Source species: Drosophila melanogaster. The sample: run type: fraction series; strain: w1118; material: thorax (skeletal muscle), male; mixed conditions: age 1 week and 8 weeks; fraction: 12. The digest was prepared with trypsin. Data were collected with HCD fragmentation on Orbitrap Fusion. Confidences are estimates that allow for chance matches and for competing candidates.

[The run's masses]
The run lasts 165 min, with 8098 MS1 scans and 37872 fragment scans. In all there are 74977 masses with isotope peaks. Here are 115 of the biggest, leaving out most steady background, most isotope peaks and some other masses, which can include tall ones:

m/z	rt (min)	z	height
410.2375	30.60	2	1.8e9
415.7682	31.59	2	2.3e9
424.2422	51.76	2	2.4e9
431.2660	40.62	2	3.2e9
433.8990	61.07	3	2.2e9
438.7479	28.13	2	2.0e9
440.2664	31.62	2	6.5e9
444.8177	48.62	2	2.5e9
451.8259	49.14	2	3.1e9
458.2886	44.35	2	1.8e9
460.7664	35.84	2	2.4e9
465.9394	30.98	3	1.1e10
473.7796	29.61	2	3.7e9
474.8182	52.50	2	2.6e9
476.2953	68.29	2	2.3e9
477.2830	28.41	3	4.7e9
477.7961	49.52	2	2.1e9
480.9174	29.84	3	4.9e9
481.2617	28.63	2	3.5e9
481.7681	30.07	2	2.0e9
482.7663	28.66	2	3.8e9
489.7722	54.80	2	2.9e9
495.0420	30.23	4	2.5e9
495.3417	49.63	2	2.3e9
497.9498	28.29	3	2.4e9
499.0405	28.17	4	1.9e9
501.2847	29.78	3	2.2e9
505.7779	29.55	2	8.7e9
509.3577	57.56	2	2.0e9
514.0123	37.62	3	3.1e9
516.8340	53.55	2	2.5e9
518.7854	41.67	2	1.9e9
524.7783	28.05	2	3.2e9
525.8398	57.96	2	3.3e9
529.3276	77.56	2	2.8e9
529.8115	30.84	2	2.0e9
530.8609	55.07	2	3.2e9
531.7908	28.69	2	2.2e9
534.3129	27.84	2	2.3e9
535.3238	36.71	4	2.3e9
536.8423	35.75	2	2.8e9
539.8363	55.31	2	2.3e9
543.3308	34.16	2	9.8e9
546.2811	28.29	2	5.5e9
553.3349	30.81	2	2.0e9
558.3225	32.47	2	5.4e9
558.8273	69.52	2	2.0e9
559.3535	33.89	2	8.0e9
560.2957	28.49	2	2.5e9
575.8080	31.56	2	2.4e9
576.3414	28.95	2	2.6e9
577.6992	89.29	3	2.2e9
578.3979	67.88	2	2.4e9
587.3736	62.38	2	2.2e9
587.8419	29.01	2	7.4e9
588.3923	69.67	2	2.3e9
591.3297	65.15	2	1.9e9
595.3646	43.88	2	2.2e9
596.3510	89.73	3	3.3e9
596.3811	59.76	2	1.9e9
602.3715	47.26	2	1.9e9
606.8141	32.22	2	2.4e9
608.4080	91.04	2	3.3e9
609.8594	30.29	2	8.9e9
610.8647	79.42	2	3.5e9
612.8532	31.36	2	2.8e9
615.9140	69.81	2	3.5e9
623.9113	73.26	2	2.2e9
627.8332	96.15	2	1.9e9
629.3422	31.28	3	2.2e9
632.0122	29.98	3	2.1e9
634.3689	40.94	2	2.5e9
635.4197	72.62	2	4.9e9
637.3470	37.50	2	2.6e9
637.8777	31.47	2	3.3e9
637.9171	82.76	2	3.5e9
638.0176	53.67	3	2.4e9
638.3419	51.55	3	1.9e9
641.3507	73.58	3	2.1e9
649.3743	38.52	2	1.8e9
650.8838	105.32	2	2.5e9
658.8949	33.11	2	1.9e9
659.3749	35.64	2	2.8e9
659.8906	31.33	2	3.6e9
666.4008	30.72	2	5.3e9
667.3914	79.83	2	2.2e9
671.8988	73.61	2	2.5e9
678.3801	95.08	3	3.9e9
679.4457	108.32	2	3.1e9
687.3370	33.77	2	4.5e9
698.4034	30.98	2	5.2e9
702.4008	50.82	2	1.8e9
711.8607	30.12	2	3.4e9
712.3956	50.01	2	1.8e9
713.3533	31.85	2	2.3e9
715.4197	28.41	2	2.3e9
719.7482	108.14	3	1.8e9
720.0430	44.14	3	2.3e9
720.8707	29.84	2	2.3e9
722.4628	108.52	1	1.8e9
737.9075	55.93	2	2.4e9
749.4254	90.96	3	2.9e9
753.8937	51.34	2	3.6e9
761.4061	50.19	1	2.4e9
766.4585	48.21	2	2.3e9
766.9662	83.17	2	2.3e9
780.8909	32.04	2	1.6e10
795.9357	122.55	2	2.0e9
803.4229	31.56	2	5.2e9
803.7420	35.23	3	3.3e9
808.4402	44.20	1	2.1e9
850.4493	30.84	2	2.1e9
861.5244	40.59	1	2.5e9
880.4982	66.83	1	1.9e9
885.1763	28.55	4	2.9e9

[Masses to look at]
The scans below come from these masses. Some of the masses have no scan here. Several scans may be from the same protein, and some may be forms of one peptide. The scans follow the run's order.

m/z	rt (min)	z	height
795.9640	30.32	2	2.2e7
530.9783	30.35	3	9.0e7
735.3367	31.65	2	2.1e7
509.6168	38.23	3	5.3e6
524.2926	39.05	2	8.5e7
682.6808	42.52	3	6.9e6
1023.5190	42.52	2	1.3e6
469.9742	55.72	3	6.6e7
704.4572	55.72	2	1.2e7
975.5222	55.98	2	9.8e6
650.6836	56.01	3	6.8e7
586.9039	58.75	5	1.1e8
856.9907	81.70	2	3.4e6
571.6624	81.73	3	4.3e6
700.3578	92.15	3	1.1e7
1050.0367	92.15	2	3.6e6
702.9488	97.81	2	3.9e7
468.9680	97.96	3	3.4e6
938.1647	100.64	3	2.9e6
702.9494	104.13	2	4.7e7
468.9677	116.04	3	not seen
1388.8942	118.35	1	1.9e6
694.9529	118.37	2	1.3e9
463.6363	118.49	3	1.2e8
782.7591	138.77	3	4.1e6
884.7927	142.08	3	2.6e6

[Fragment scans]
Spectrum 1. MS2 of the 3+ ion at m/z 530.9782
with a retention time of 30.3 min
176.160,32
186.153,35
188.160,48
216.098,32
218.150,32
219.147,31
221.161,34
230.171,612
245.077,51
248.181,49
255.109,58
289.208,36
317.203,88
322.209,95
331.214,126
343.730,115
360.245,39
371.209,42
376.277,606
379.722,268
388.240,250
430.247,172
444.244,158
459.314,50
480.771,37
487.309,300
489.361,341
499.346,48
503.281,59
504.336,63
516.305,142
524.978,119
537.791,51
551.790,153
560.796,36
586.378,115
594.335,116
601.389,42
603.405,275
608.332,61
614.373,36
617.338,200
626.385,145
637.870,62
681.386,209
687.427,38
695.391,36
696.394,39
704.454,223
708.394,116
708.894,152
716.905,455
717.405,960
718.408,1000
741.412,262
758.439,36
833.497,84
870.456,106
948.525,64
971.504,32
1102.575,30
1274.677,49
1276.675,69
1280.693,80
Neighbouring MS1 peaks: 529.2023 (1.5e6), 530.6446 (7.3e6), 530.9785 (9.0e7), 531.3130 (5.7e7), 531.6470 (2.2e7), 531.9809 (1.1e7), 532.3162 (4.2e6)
Sequence: (+229.16)-SAVRDETNLK(+229.16)
Confidence: confident, 99%
Marked peaks:
376.277	y1
489.361	y2
603.405	y3
704.454	y4
833.497	y5
948.525	y6
637.870	y9 2+
317.203	b1
388.240	b2
487.309	b3
322.209	b4 2+
758.439	b5
379.722	b5 2+
444.244	b6 2+
1102.575	b8
551.790	b8 2+
608.332	b9 2+
586.378	y3-NH3
687.427	y4-NH3
626.385	b4-NH3
741.412	b5-NH3
371.209	b5-NH3 2+
870.456	b6-NH3
971.504	b7-NH3
289.208	a1
360.245	a2
459.314	a3
524.978	precursor-H2O 3+
216.098	int(TN)
245.077	int(DE)
230.171	whole tag

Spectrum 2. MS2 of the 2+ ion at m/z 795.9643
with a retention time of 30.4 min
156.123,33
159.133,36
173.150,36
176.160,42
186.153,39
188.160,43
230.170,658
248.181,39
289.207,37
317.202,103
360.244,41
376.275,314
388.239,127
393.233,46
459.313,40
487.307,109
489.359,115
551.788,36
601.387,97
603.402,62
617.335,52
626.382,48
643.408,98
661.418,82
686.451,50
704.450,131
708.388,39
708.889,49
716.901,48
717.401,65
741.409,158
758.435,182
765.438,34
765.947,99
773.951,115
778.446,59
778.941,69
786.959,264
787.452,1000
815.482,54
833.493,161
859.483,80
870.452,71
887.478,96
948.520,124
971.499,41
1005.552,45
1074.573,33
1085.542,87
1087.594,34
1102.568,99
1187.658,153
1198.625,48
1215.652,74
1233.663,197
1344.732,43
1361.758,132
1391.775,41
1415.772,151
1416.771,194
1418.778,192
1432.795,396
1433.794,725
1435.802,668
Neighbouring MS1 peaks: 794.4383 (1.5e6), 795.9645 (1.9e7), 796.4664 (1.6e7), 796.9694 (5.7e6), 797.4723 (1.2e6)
Same neutral mass as scan 1, in a different charge state and at about the same time. Shared peaks include scan 1's b8, b8 2+, y1, y2, y3, y4, y5 and y6.
Sequence: (+229.16)-SAVRDETNLK(+229.16)
Confidence: confident, 99%
Marked peaks:
376.275	y1
489.359	y2
603.402	y3
704.450	y4
833.493	y5
948.520	y6
317.202	b1
388.239	b2
487.307	b3
643.408	b4
758.435	b5
887.478	b6
1102.568	b8
551.788	b8 2+
1215.652	b9
815.482	y5-H2O
1087.594	y7-NH3
626.382	b4-NH3
741.409	b5-NH3
870.452	b6-NH3
971.499	b7-NH3
1085.542	b8-NH3
1198.625	b9-NH3
289.207	a1
360.244	a2
459.313	a3
859.483	a6
1074.573	a8
1187.658	a9
786.959	precursor-H2O 2+
787.452	precursor-NH3 2+
230.170	whole tag

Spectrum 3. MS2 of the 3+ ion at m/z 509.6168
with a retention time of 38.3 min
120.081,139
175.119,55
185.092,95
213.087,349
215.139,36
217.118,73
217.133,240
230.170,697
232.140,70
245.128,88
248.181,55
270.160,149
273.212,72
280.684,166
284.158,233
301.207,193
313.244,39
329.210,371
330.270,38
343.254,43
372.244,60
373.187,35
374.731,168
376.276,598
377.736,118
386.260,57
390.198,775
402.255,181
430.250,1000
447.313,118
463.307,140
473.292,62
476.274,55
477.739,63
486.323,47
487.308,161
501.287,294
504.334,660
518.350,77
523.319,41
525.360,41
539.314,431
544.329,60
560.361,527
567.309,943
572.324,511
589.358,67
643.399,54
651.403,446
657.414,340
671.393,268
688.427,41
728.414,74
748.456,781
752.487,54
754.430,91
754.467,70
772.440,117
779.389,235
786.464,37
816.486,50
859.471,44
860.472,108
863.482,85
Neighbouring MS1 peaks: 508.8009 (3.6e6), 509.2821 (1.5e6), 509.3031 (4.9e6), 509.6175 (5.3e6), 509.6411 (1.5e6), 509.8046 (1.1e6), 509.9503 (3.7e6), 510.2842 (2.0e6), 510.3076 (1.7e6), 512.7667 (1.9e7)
Sequence: (+229.16)-AEHPDPFQK(+229.16)
Confidence: confident, 99%
Marked peaks:
376.276	y1
504.334	y2
651.403	y3
748.456	y4
374.731	y4 2+
863.482	y5
301.207	b1
430.250	b2
567.309	b3
284.158	b3 2+
779.389	b5
390.198	b5 2+
486.323	y2-H2O
487.308	y2-NH3
273.212	a1
402.255	a2
539.314	a3
185.092	int(PD-CO)
213.087	int(PD)
217.133	int(PF-CO)
245.128	int(PF)
373.187	int(PFQ)
120.081	immonium F
230.170	whole tag

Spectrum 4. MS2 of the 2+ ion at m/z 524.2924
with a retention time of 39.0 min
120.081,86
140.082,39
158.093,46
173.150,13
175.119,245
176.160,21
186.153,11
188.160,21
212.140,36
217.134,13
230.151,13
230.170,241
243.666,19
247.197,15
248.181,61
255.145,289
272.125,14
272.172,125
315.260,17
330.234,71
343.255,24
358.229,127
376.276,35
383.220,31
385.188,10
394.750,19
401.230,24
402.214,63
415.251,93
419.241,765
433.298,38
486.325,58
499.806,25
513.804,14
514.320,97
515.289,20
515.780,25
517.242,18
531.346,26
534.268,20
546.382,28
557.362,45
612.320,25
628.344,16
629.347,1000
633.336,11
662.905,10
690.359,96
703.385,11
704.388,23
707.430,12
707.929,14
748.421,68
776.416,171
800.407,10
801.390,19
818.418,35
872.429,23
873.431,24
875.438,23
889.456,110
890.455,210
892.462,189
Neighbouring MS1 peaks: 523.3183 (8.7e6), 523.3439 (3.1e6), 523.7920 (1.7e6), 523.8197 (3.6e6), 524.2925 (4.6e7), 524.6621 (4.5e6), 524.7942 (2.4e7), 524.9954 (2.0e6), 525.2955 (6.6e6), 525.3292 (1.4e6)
Sequence: (+229.16)-QGVDFPR
Confidence: confident, 99%
Marked peaks:
175.119	y1
272.172	y2
419.241	y3
534.268	y4
633.336	y5
690.359	y6
358.229	b1
415.251	b2
514.320	b3
629.347	b4
776.416	b5
158.093	y1-NH3
255.145	y2-NH3
401.230	y3-H2O
402.214	y3-NH3
517.242	y4-NH3
612.320	b4-NH3
330.234	a1
486.325	a3
748.421	a5
515.289	precursor-H2O 2+
515.780	precursor-NH3 2+
272.125	int(GVD)
120.081	immonium F
230.170	whole tag

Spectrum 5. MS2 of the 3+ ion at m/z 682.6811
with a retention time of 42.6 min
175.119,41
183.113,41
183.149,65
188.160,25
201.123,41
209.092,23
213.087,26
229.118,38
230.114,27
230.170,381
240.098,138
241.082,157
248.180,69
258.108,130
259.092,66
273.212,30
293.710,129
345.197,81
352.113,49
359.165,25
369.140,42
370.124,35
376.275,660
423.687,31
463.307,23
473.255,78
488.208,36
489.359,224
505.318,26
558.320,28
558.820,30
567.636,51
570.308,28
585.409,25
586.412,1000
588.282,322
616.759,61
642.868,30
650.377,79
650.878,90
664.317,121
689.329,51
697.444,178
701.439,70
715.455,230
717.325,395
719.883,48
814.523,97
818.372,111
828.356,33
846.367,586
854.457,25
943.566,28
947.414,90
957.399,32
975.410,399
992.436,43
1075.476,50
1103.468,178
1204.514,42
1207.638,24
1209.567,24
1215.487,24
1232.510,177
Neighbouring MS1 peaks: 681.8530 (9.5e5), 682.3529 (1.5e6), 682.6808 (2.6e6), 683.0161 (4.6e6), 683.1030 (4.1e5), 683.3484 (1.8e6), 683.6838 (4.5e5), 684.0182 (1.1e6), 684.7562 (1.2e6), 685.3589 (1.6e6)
Sequence: (+229.16)-DQDEEEQEVEPIK(+229.16)
Confidence: confident, 99%
Marked peaks:
376.275	y1
489.359	y2
586.412	y3
293.710	y3 2+
715.455	y4
814.523	y5
943.566	y6
345.197	b1
473.255	b2
588.282	b3
717.325	b4
846.367	b5
975.410	b6
1103.468	b7
1232.510	b8
697.444	y4-H2O
828.356	b5-H2O
957.399	b6-H2O
1215.487	b8-NH3
689.329	a4
818.372	a5
947.414	a6
1075.476	a7
1204.514	a8
201.123	int(EV-CO)
229.118	int(EV)
230.114	int(EQ-CO)
240.098	int(EQ-H2O)
241.082	int(EE-H2O)
258.108	int(EQ)
259.092	int(EE)
230.170	whole tag

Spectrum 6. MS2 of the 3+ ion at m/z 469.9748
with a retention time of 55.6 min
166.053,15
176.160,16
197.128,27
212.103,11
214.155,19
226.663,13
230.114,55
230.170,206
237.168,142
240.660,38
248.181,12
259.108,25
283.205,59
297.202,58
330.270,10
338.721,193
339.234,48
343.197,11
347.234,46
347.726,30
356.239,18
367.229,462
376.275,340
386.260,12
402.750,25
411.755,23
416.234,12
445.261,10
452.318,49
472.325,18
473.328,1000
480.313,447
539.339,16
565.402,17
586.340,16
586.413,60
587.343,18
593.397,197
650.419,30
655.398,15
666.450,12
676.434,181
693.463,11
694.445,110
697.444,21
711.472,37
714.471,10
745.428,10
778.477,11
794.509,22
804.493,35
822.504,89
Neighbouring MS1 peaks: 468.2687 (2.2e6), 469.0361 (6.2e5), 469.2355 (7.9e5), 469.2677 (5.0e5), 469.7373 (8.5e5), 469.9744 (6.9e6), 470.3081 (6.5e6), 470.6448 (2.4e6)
Sequence: (+229.16)-HILTQLPK(+229.16)
Confidence: confident, 99%
Marked peaks:
376.275	y1
473.328	y2
237.168	y2 2+
586.413	y3
714.471	y4
367.229	b1
480.313	b2
240.660	b2 2+
593.397	b3
297.202	b3 2+
694.445	b4
347.726	b4 2+
822.504	b5
411.755	b5 2+
697.444	y4-NH3
676.434	b4-H2O
338.721	b4-H2O 2+
804.493	b5-H2O
402.750	b5-H2O 2+
339.234	a1
452.318	a2
565.402	a3
666.450	a4
794.509	a5
212.103	int(TQ-H2O)
230.114	int(TQ)
343.197	int(LTQ)
230.170	whole tag

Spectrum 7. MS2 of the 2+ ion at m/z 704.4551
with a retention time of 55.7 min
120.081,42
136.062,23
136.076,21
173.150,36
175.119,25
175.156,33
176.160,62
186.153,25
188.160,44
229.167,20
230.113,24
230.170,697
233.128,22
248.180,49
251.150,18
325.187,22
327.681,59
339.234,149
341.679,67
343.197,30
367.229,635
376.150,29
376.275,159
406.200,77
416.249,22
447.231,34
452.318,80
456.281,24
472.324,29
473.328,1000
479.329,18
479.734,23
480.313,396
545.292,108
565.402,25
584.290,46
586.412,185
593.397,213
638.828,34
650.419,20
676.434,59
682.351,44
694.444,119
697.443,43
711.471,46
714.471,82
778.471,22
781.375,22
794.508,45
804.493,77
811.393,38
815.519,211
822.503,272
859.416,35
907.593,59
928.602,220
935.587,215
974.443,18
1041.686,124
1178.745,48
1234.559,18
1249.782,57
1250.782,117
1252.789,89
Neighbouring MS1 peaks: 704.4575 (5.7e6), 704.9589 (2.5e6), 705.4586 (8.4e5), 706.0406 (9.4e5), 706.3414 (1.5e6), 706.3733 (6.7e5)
The same neutral mass as scan 6, in a different charge state and at about the same time. Shared peaks include that scan's b2, b3, b4, b5, y1, y2, y3 and y4.
Sequence: (+229.16)-HILTQLPK(+229.16)
Confidence: confident, 99%
Marked peaks:
376.275	y1
473.328	y2
586.412	y3
714.471	y4
815.519	y5
928.602	y6
1041.686	y7
367.229	b1
480.313	b2
593.397	b3
694.444	b4
822.503	b5
935.587	b6
697.443	y4-NH3
676.434	b4-H2O
804.493	b5-H2O
339.234	a1
452.318	a2
565.402	a3
794.508	a5
907.593	a6
230.113	int(TQ)
325.187	int(LTQ-H2O)
343.197	int(LTQ)
456.281	int(ILTQ)
230.170	whole tag

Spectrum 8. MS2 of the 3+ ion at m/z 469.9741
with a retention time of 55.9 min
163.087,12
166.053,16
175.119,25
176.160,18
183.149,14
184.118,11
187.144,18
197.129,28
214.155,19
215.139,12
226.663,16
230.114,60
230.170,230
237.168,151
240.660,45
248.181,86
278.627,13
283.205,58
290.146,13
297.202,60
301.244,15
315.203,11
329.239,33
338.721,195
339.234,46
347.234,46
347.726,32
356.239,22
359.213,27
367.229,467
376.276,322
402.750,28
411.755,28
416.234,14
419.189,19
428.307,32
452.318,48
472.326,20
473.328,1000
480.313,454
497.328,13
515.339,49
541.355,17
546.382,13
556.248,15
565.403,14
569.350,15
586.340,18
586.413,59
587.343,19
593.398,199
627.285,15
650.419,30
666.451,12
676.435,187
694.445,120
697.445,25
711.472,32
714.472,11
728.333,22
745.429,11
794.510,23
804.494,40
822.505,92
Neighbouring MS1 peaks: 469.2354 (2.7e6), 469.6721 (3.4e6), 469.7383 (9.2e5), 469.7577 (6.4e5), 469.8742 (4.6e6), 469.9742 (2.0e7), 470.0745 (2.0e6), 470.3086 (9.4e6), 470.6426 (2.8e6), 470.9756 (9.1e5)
Same precursor as scan 6 and at about the same time. Shared peaks include that scan's b4 2+, b5, b5 2+, y1, y2, y2 2+, y3 and y4.
Sequence: (+229.16)-HILTQLPK(+229.16)
Confidence: confident, 99%
Marked peaks:
376.276	y1
473.328	y2
237.168	y2 2+
586.413	y3
714.472	y4
367.229	b1
184.118	b1 2+
480.313	b2
240.660	b2 2+
593.398	b3
297.202	b3 2+
694.445	b4
347.726	b4 2+
822.505	b5
411.755	b5 2+
697.445	y4-NH3
676.435	b4-H2O
338.721	b4-H2O 2+
804.494	b5-H2O
402.750	b5-H2O 2+
339.234	a1
452.318	a2
565.403	a3
666.451	a4
794.510	a5
187.144	int(LT-CO)
197.129	int(LT-H2O)
215.139	int(LT)
230.114	int(TQ)
230.170	whole tag

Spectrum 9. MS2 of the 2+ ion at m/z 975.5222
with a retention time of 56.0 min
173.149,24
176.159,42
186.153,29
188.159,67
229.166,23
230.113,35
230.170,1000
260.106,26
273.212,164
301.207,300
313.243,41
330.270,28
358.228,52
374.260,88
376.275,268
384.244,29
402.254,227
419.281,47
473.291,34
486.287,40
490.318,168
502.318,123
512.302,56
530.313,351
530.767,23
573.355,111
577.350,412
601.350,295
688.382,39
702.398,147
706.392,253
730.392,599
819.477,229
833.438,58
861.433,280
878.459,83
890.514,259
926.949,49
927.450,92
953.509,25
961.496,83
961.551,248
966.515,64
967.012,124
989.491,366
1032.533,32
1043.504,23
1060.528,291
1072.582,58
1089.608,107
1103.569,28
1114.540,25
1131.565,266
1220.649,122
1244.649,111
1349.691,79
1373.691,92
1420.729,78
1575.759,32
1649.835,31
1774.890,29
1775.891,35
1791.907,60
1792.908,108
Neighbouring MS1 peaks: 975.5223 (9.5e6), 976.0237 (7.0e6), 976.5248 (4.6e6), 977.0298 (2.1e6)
Sequence: (+229.16)-ATQAEMQAALESNK(+229.16)
Confidence: confident, 99%
Marked peaks:
376.275	y1
490.318	y2
577.350	y3
706.392	y4
819.477	y5
890.514	y6
961.551	y7
1089.608	y8
1220.649	y9
1349.691	y10
1420.729	y11
1649.835	y13
301.207	b1
402.254	b2
530.313	b3
601.350	b4
730.392	b5
861.433	b6
989.491	b7
1060.528	b8
1131.565	b9
1244.649	b10
1373.691	b11
473.291	y2-NH3
688.382	y4-H2O
1072.582	y8-NH3
384.244	b2-H2O
512.302	b3-H2O
1043.504	b8-NH3
1114.540	b9-NH3
273.212	a1
374.260	a2
502.318	a3
573.355	a4
702.398	a5
833.438	a6
961.496	a7
1032.533	a8
1103.569	a9
966.515	precursor-H2O 2+
967.012	precursor-NH3 2+
230.113	int(TQ)
260.106	int(MQ)
230.170	whole tag

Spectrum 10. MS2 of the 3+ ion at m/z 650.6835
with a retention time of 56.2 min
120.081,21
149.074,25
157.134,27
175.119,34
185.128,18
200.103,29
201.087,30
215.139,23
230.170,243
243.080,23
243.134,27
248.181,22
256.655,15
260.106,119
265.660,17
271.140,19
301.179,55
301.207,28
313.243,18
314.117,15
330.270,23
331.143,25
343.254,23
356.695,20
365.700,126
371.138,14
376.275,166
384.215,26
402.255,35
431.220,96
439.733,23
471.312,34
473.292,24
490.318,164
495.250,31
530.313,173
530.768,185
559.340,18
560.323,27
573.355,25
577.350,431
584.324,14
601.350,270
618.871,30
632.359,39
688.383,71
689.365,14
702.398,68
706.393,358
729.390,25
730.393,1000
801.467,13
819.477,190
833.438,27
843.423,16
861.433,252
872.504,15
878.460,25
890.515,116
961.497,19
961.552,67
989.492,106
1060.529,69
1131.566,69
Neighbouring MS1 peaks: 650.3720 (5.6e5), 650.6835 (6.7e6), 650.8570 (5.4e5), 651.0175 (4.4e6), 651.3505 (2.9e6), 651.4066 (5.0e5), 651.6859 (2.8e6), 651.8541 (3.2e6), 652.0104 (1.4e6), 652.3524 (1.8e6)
Same neutral mass as scan 9, in a different charge state and at about the same time. Recurring here: that scan's b9, y1, y2, y3, y4, y5, y6 and y7.
Sequence: (+229.16)-ATQAEMQAALESNK(+229.16)
Confidence: confident, 99%
Marked peaks:
376.275	y1
490.318	y2
577.350	y3
706.393	y4
819.477	y5
890.515	y6
961.552	y7
301.207	b1
402.255	b2
530.313	b3
601.350	b4
730.393	b5
861.433	b6
989.492	b7
1060.529	b8
1131.566	b9
473.292	y2-NH3
559.340	y3-H2O
560.323	y3-NH3
688.383	y4-H2O
689.365	y4-NH3
801.467	y5-H2O
872.504	y6-H2O
584.324	b4-NH3
843.423	b6-H2O
573.355	a4
702.398	a5
833.438	a6
961.497	a7
157.134	int(AL-CO)
185.128	int(AL)
200.103	int(QA)
201.087	int(AE)
215.139	int(LE-CO)
243.134	int(LE)
260.106	int(MQ)
271.140	int(QAA)
331.143	int(MQA)
230.170	whole tag

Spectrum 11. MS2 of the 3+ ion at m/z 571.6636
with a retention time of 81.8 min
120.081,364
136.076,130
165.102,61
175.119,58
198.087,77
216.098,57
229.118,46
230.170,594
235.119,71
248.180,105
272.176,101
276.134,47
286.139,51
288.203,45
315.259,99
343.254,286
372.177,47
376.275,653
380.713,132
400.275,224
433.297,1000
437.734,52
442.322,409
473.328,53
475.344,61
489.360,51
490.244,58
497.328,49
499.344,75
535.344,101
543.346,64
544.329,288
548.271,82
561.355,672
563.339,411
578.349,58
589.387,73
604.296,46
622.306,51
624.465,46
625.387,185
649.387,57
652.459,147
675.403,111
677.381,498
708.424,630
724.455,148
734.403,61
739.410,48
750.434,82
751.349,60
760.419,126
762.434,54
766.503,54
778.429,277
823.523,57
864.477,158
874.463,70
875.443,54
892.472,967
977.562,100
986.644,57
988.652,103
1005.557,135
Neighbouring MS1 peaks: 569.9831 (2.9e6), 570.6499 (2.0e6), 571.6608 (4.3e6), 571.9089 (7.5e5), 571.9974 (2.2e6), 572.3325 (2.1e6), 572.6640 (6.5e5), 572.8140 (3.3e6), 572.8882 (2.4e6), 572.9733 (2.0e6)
Sequence: (+229.16)-LGYNTNIFQGK(+229.16)
Confidence: confident, 99%
Marked peaks:
376.275	y1
433.297	y2
561.355	y3
708.424	y4
343.254	b1
400.275	b2
563.339	b3
677.381	b4
778.429	b5
892.472	b6
1005.557	b7
543.346	y3-H2O
544.329	y3-NH3
760.419	b5-H2O
874.463	b6-H2O
875.443	b6-NH3
315.259	a1
535.344	a3
649.387	a4
750.434	a5
864.477	a6
977.562	a7
198.087	int(NT-H2O)
216.098	int(NT)
276.134	int(FQ)
120.081	immonium F
136.076	immonium Y
230.170	whole tag

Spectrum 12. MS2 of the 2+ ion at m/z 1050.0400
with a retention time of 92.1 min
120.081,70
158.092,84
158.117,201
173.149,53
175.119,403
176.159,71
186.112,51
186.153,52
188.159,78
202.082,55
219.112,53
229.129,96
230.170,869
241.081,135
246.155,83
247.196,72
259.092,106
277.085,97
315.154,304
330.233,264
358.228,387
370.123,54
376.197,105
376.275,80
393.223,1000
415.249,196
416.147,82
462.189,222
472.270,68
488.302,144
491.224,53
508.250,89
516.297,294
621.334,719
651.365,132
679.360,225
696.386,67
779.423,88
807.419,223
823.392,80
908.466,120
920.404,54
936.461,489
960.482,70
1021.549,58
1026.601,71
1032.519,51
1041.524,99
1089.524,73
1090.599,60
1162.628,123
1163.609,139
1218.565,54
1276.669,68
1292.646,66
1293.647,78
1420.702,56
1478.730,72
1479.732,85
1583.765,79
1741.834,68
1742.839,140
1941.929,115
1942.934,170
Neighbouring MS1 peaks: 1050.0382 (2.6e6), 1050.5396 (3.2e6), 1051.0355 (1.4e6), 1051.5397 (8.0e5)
Sequence: (+229.16)-QGTYQELINSDLDFAR
Confidence: probable, 90%
Marked peaks:
175.119	y1
246.155	y2
393.223	y3
508.250	y4
621.334	y5
823.392	y7
1163.609	y10
1292.646	y11
1420.702	y12
1583.765	y13
1741.834	y15
358.228	b1
415.249	b2
516.297	b3
679.360	b4
807.419	b5
936.461	b6
1162.628	b8
1276.669	b9
1478.730	b11
158.092	y1-NH3
229.129	y2-NH3
376.197	y3-NH3
491.224	y4-NH3
920.404	y8-NH3
1032.519	b7-NH3
330.233	a1
488.302	a3
651.365	a4
779.423	a5
908.466	a6
1041.524	precursor-NH3 2+
202.082	int(NS)
219.112	int(FA)
120.081	immonium F
230.170	whole tag
1293.647	y11 iso1
1479.732	b11 iso1
1742.839	y15 iso1

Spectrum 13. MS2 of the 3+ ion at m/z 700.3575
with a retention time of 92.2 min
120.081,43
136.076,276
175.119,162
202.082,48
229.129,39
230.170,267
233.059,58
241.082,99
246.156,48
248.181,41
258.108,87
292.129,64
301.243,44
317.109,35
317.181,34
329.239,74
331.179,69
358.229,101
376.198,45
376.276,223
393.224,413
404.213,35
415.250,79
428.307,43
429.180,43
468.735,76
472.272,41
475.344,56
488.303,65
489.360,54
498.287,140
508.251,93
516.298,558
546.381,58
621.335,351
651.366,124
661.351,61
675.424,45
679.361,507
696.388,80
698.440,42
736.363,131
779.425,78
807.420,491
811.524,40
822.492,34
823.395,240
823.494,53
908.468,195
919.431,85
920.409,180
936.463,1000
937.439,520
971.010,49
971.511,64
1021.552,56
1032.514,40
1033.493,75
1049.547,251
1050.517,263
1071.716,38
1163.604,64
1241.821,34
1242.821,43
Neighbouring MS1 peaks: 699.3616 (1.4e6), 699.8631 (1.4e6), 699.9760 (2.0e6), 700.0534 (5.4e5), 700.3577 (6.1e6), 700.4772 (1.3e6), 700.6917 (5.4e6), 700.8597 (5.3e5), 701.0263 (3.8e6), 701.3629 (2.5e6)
Same neutral mass as scan 12, in a different charge state and at about the same time. Shared peaks include scan 12's b6, y1, y2, y3, y4, y5, y7 and y10.
Sequence: (+229.16)-QGTYQELINSDLDFAR
Confidence: confident, 99%
Marked peaks:
175.119	y1
246.156	y2
393.224	y3
508.251	y4
621.335	y5
736.363	y6
823.395	y7
937.439	y8
1050.517	y9
1163.604	y10
358.229	b1
415.250	b2
516.298	b3
679.361	b4
807.420	b5
936.463	b6
1049.547	b7
229.129	y2-NH3
376.198	y3-NH3
920.409	y8-NH3
1033.493	y9-NH3
498.287	b3-H2O
661.351	b4-H2O
919.431	b6-NH3
1032.514	b7-NH3
488.303	a3
651.366	a4
779.425	a5
908.468	a6
1021.552	a7
202.082	int(NS)
258.108	int(QE)
292.129	int(YQ)
317.109	int(NSD)
120.081	immonium F
136.076	immonium Y
230.170	whole tag

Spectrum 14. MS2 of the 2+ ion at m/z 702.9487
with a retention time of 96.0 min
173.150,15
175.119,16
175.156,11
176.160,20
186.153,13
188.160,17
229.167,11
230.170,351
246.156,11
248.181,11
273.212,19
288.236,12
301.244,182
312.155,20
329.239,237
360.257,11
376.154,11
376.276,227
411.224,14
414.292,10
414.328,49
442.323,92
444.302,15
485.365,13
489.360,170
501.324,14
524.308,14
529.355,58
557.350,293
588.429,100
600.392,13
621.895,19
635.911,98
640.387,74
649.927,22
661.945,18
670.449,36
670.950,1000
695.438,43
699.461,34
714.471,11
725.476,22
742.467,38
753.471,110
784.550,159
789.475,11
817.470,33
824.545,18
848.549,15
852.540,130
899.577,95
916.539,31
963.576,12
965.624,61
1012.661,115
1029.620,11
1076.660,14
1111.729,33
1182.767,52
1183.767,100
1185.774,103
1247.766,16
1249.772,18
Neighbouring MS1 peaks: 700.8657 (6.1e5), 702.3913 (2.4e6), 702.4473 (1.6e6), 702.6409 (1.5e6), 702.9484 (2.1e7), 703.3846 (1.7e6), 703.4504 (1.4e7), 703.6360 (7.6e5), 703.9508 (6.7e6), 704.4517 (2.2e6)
Sequence: (+229.16)-VIDM(+15.99)LVIK(+229.16)
Confidence: confident, 99%
Marked peaks:
376.276	y1
489.360	y2
588.429	y3
848.549	y5
963.576	y6
1076.660	y7
329.239	b1
442.323	b2
557.350	b3
817.470	b5
916.539	b6
1029.620	b7
784.550	y5-CH4SO
899.577	y6-CH4SO
1012.661	y7-CH4SO
640.387	b4-CH4SO
753.471	b5-CH4SO
852.540	b6-CH4SO
965.624	b7-CH4SO
301.244	a1
414.328	a2
529.355	a3
789.475	a5
670.950	precursor-CH4SO 2+
376.154	int(IDM(+15.99))
230.170	whole tag

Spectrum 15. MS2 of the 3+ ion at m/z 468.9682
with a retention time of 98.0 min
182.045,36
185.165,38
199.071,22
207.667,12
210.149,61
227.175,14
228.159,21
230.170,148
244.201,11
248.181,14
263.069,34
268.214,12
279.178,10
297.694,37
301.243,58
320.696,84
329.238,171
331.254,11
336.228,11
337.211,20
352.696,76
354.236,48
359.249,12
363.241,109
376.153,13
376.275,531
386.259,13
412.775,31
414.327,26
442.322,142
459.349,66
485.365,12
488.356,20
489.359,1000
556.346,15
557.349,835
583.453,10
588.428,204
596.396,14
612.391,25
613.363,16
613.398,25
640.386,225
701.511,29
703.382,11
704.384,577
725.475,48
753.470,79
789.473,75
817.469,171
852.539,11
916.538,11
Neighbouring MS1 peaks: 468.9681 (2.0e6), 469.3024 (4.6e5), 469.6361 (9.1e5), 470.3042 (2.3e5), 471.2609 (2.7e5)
The same neutral mass as scan 14, at another charge, but 2 min later. Shared peaks include scan 14's b1, b2, b3, b5, b6, y1, y2 and y3.
Sequence: (+229.16)-VIDM(+15.99)LVIK(+229.16)
Confidence: confident, 99%
Marked peaks:
376.275	y1
489.359	y2
588.428	y3
701.511	y4
329.238	b1
442.322	b2
557.349	b3
704.384	b4
817.469	b5
916.538	b6
359.249	y1-NH3
640.386	b4-CH4SO
753.470	b5-CH4SO
852.539	b6-CH4SO
301.243	a1
414.327	a2
789.473	a5
263.069	int(DM(+15.99))
376.153	int(IDM(+15.99))
230.170	whole tag

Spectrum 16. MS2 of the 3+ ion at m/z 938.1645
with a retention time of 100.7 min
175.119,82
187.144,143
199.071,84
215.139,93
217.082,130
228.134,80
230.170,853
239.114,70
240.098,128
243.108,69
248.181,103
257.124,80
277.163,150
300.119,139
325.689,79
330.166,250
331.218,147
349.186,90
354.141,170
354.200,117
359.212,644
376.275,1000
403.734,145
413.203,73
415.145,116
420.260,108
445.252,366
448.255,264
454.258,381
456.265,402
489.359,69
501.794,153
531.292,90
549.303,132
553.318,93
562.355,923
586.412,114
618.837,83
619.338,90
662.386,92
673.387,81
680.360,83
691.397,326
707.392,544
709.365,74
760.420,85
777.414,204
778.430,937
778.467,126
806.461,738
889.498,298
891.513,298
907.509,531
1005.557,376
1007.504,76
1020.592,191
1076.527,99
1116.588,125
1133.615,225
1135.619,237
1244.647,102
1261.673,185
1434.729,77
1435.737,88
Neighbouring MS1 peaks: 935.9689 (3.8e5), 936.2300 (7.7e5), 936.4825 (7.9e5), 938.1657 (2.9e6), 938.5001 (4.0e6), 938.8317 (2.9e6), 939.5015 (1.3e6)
Sequence: (+229.16)-EPPPGVTIDTESVQQNLSEWK(+229.16)
Confidence: confident, 99%
Marked peaks:
376.275	y1
562.355	y2
691.397	y3
778.430	y4
891.513	y5
1005.557	y6
1133.615	y7
1261.673	y8
359.212	b1
456.265	b2
553.318	b3
707.392	b5
806.461	b6
907.509	b7
1020.592	b8
1135.619	b9
673.387	y3-H2O
760.420	y4-H2O
1116.588	y7-NH3
1244.647	y8-NH3
889.498	b7-H2O
1434.729	b12-H2O
331.218	a1
778.467	a6
187.144	int(TI-CO)
199.071	int(DT-H2O)
215.139	int(TI)
217.082	int(DT)
228.134	int(VQ)
243.108	int(QN)
257.124	int(QQ)
330.166	int(TID)
349.186	int(PPPG)
448.255	int(PPPGV)
549.303	int(PPPGVT)
230.170	whole tag
1435.737	b12-H2O iso1

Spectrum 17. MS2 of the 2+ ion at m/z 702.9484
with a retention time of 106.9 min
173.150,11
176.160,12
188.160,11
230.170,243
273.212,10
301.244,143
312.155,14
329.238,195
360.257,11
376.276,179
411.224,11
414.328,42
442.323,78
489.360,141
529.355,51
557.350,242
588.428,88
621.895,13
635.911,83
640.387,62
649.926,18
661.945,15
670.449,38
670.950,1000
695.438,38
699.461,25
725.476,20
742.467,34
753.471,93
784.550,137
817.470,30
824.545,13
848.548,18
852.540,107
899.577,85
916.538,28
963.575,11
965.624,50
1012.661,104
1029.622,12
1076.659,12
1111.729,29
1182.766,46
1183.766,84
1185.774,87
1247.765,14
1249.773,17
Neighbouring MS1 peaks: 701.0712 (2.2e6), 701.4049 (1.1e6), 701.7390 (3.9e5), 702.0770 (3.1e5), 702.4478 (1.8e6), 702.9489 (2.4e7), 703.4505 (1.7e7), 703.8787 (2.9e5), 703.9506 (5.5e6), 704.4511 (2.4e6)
The same neutral mass as scan 15, in a different charge state, but 9 min later. Shared peaks include that scan's b1, b2, b3, b5, b6, y1, y2 and y3.
Sequence: (+229.16)-VIDM(+15.99)LVIK(+229.16)
Confidence: confident, 99%
Marked peaks:
376.276	y1
489.360	y2
588.428	y3
848.548	y5
963.575	y6
1076.659	y7
329.238	b1
442.323	b2
557.350	b3
817.470	b5
916.538	b6
1029.622	b7
784.550	y5-CH4SO
899.577	y6-CH4SO
1012.661	y7-CH4SO
640.387	b4-CH4SO
753.471	b5-CH4SO
852.540	b6-CH4SO
965.624	b7-CH4SO
301.244	a1
414.328	a2
529.355	a3
670.950	precursor-CH4SO 2+
230.170	whole tag

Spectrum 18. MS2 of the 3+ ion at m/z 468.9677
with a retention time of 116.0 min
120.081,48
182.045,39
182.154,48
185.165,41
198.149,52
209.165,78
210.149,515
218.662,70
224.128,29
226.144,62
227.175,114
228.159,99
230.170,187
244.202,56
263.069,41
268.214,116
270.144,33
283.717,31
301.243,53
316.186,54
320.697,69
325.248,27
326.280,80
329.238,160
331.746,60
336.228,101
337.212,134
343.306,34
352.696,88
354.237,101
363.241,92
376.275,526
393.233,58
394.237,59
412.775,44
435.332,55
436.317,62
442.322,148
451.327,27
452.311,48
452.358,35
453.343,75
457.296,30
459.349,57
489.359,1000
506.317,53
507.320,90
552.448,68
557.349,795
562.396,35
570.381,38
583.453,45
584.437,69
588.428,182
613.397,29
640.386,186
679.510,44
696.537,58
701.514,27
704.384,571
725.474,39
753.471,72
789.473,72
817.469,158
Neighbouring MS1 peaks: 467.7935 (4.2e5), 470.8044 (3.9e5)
The same neutral mass as scan 17, at another charge, but 9 min later. The peaks in common include that scan's b1, b2, b3, b5, y1, y2 and y3.
Sequence: (+229.16)-VIDM(+15.99)LVIK(+229.16)
Confidence: confident, 99%
Marked peaks:
376.275	y1
489.359	y2
588.428	y3
701.514	y4
329.238	b1
442.322	b2
557.349	b3
704.384	b4
817.469	b5
640.386	b4-CH4SO
753.471	b5-CH4SO
301.243	a1
789.473	a5
263.069	int(DM(+15.99))
230.170	whole tag

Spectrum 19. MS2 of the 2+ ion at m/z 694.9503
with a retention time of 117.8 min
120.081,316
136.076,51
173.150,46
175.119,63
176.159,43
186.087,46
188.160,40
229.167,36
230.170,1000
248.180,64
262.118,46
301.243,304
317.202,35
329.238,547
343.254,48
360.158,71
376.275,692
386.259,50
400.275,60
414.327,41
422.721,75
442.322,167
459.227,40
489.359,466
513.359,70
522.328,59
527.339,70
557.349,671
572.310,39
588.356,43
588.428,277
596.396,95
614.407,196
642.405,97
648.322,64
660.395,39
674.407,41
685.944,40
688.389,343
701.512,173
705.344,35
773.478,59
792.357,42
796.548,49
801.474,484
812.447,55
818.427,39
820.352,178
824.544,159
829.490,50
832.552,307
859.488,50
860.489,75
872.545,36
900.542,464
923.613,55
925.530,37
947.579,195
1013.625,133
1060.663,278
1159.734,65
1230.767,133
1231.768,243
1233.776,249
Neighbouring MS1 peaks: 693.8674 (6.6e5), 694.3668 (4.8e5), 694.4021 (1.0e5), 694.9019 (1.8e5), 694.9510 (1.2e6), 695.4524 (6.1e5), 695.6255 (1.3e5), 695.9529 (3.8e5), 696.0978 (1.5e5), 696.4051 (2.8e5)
Compared with scan 18, the neutral mass is about 16.00 Da lighter. Shared peaks include scan 18's b1, b2, b3, y1, y2, y3 and y4. Moved by the same mass: scan 18's b4 to 688.389, b5 to 801.474.
Sequence: (+229.16)-VIDMLVIK(+229.16)
Confidence: confident, 99%
Marked peaks:
376.275	y1
489.359	y2
588.428	y3
701.512	y4
832.552	y5
947.579	y6
1060.663	y7
329.238	b1
442.322	b2
557.349	b3
688.389	b4
801.474	b5
900.542	b6
1013.625	b7
301.243	a1
414.327	a2
660.395	a4
773.478	a5
872.545	a6
685.944	precursor-H2O 2+
360.158	int(IDM)
459.227	int(DMLV)
230.170	whole tag

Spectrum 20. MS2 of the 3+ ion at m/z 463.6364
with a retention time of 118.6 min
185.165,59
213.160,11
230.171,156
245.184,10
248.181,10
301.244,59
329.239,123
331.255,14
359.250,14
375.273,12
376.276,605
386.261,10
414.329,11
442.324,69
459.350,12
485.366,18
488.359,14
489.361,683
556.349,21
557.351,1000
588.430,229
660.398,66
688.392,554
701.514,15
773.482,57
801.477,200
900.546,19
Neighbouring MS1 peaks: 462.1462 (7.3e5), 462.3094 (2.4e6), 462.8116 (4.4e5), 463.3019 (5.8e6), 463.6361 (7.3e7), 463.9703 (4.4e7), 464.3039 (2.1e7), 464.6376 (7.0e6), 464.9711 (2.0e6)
Same neutral mass as scan 19, in a different charge state. Recurring here: that scan's b3, b4, b5, b6, y1, y2, y3 and y4.
Sequence: (+229.16)-VIDMLVIK(+229.16)
Confidence: confident, 99%
Marked peaks:
376.276	y1
489.361	y2
245.184	y2 2+
588.430	y3
701.514	y4
329.239	b1
442.324	b2
557.351	b3
688.392	b4
801.477	b5
900.546	b6
359.250	y1-NH3
301.244	a1
414.329	a2
660.398	a4
773.482	a5
185.165	int(LV-CO)
213.160	int(LV)
230.171	whole tag

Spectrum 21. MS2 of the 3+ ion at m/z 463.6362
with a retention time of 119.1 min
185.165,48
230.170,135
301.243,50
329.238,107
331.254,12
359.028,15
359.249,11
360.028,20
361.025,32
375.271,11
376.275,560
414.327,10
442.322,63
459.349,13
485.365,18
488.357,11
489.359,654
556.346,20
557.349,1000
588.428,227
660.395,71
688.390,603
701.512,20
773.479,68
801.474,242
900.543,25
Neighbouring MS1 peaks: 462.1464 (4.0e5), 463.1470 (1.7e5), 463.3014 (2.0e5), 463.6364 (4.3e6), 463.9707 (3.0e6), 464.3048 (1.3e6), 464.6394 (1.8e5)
Same precursor as scan 20. The peaks in common include that scan's b3, b4, b5, b6, y1, y2, y3 and y4.
Sequence: (+229.16)-VIDMLVIK(+229.16)
Confidence: confident, 99%
Marked peaks:
376.275	y1
489.359	y2
588.428	y3
701.512	y4
329.238	b1
442.322	b2
557.349	b3
688.390	b4
801.474	b5
900.543	b6
359.249	y1-NH3
301.243	a1
414.327	a2
660.395	a4
773.479	a5
230.170	whole tag

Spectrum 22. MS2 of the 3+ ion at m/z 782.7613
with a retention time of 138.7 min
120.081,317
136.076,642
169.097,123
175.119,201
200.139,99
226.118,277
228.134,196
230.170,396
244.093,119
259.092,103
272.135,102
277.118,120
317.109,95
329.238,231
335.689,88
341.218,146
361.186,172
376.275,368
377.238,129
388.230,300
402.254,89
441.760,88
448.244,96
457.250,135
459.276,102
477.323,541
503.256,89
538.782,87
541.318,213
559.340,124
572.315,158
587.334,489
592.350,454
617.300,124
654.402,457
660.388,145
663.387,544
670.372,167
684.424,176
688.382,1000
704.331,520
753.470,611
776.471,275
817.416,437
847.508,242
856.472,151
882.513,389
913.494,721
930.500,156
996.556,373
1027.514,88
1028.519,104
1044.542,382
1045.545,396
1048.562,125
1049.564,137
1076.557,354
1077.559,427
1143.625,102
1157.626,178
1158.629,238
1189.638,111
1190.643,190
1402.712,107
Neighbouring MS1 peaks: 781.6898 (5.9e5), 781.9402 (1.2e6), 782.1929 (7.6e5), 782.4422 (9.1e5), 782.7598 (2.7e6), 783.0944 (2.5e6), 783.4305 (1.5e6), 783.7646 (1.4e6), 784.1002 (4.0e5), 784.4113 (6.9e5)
Sequence: (+229.16)-TAGQTPAGYLINLLSNDVNR
Confidence: confident, 99%
Marked peaks:
175.119	y1
388.230	y3
503.256	y4
617.300	y5
704.331	y6
817.416	y7
930.500	y8
1044.542	y9
1157.626	y10
402.254	b2
459.276	b3
587.334	b4
688.382	b5
856.472	b7
913.494	b8
1076.557	b9
1189.638	b10
272.135	y2-NH3
1027.514	y9-NH3
670.372	b5-H2O
559.340	a4
660.388	a5
1048.562	a9
226.118	int(PAG)
317.109	int(SND)
341.218	int(LIN)
136.076	immonium Y
230.170	whole tag
1028.519	y9-NH3 iso1
1045.545	y9 iso1
1049.564	a9 iso1
1077.559	b9 iso1
1158.629	y10 iso1

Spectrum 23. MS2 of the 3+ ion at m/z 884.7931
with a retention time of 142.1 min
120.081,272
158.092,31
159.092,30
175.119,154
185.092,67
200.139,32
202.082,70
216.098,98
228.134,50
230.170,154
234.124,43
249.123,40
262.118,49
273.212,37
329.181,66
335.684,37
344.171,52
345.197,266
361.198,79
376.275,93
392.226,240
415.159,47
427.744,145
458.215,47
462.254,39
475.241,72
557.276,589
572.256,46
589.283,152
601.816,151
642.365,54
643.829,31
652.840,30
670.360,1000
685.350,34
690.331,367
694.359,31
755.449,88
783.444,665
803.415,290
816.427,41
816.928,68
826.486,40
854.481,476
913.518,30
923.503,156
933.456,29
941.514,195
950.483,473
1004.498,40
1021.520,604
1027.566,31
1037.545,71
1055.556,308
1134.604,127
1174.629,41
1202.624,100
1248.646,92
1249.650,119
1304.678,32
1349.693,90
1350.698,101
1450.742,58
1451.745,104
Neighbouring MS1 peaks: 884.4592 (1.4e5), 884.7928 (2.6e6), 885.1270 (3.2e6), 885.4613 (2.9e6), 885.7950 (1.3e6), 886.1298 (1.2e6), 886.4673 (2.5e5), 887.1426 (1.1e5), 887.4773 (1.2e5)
Sequence: (+229.16)-DPDLLASNFTTNLAFLTNNWR
Confidence: confident, 99%
Marked peaks:
175.119	y1
361.198	y2
475.241	y3
589.283	y4
690.331	y5
803.415	y6
950.483	y7
1021.520	y8
1134.604	y9
1248.646	y10
1349.693	y11
1450.742	y12
345.197	b1
557.276	b3
670.360	b4
783.444	b5
854.481	b6
941.514	b7
1055.556	b8
1202.624	b9
158.092	y1-NH3
344.171	y2-NH3
458.215	y3-NH3
572.256	y4-NH3
933.456	y7-NH3
1004.498	y8-NH3
923.503	b7-H2O
1037.545	b8-H2O
642.365	a4
755.449	a5
826.486	a6
913.518	a7
1027.566	a8
1174.629	a9
200.139	int(NL-CO)
202.082	int(SN)
216.098	int(TN)
228.134	int(NL)
234.124	int(NF-CO)
249.123	int(FT)
262.118	int(NF)
329.181	int(TNL)
120.081	immonium F
159.092	immonium W
230.170	whole tag
1249.650	y10 iso1
1350.698	y11 iso1

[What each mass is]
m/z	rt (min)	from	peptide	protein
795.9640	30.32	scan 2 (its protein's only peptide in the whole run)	(+229.16)-SAVRDETNLK(+229.16)	AIF (rests on one peptide)
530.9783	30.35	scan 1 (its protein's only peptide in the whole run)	(+229.16)-SAVRDETNLK(+229.16)	AIF (rests on one peptide)
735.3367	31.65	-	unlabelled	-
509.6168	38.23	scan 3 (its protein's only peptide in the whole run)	(+229.16)-AEHPDPFQK(+229.16)	spg (rests on one peptide)
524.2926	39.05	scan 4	(+229.16)-QGVDFPR	beg
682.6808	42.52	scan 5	(+229.16)-DQDEEEQEVEPIK(+229.16)	Rrp5
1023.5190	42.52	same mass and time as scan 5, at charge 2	(+229.16)-DQDEEEQEVEPIK(+229.16)	Rrp5
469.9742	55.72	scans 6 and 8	(+229.16)-HILTQLPK(+229.16)	beg
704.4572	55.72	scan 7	(+229.16)-HILTQLPK(+229.16)	beg
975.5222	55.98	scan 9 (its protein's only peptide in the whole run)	(+229.16)-ATQAEMQAALESNK(+229.16)	CG17896 (rests on one peptide)
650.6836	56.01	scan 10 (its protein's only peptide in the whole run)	(+229.16)-ATQAEMQAALESNK(+229.16)	CG17896 (rests on one peptide)
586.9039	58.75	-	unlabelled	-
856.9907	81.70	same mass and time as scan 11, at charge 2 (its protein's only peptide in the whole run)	(+229.16)-LGYNTNIFQGK(+229.16)	Elp6 (rests on one peptide)
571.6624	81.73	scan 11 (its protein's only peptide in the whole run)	(+229.16)-LGYNTNIFQGK(+229.16)	Elp6 (rests on one peptide)
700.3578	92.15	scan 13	(+229.16)-QGTYQELINSDLDFAR	RE51716p (A8WHL5)
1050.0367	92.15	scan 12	(+229.16)-QGTYQELINSDLDFAR	RE51716p (A8WHL5)
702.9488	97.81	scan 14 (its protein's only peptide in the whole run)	(+229.16)-VIDM(+15.99)LVIK(+229.16)	ND-B14 (rests on one peptide)
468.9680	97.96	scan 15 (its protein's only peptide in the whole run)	(+229.16)-VIDM(+15.99)LVIK(+229.16)	ND-B14 (rests on one peptide)
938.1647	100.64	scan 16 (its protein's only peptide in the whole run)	(+229.16)-EPPPGVTIDTESVQQNLSEWK(+229.16)	N-terminal E2 ubiquitin-conjugating enzyme (D3DMQ0) (rests on one peptide)
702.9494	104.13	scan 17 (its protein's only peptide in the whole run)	(+229.16)-VIDM(+15.99)LVIK(+229.16)	ND-B14 (rests on one peptide)
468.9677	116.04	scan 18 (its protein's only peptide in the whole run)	(+229.16)-VIDM(+15.99)LVIK(+229.16)	ND-B14 (rests on one peptide)
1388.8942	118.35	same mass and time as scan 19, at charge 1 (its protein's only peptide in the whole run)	(+229.16)-VIDMLVIK(+229.16)	ND-B14 (rests on one peptide)
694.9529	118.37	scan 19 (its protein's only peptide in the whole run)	(+229.16)-VIDMLVIK(+229.16)	ND-B14 (rests on one peptide)
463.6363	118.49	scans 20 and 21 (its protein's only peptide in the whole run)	(+229.16)-VIDMLVIK(+229.16)	ND-B14 (rests on one peptide)
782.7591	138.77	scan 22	(+229.16)-TAGQTPAGYLINLLSNDVNR	RE51716p (A8WHL5)
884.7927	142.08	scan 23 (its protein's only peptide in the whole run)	(+229.16)-DPDLLASNFTTNLAFLTNNWR	Phka (rests on one peptide)

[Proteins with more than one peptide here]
- Scans 4, 6, 7 and 8: 2 peptides of Probable malonyl-CoA-acyl carrier protein transacylase, mitochondrial (beg, Q8T3L6). These scans cover residues 316-323 and 343-349 of its 379 residues.
- Scans 12, 13 and 22: 2 peptides of RE51716p (CG5789, A8WHL5). These scans cover residues 263-282 and 703-718 of its 1402 residues.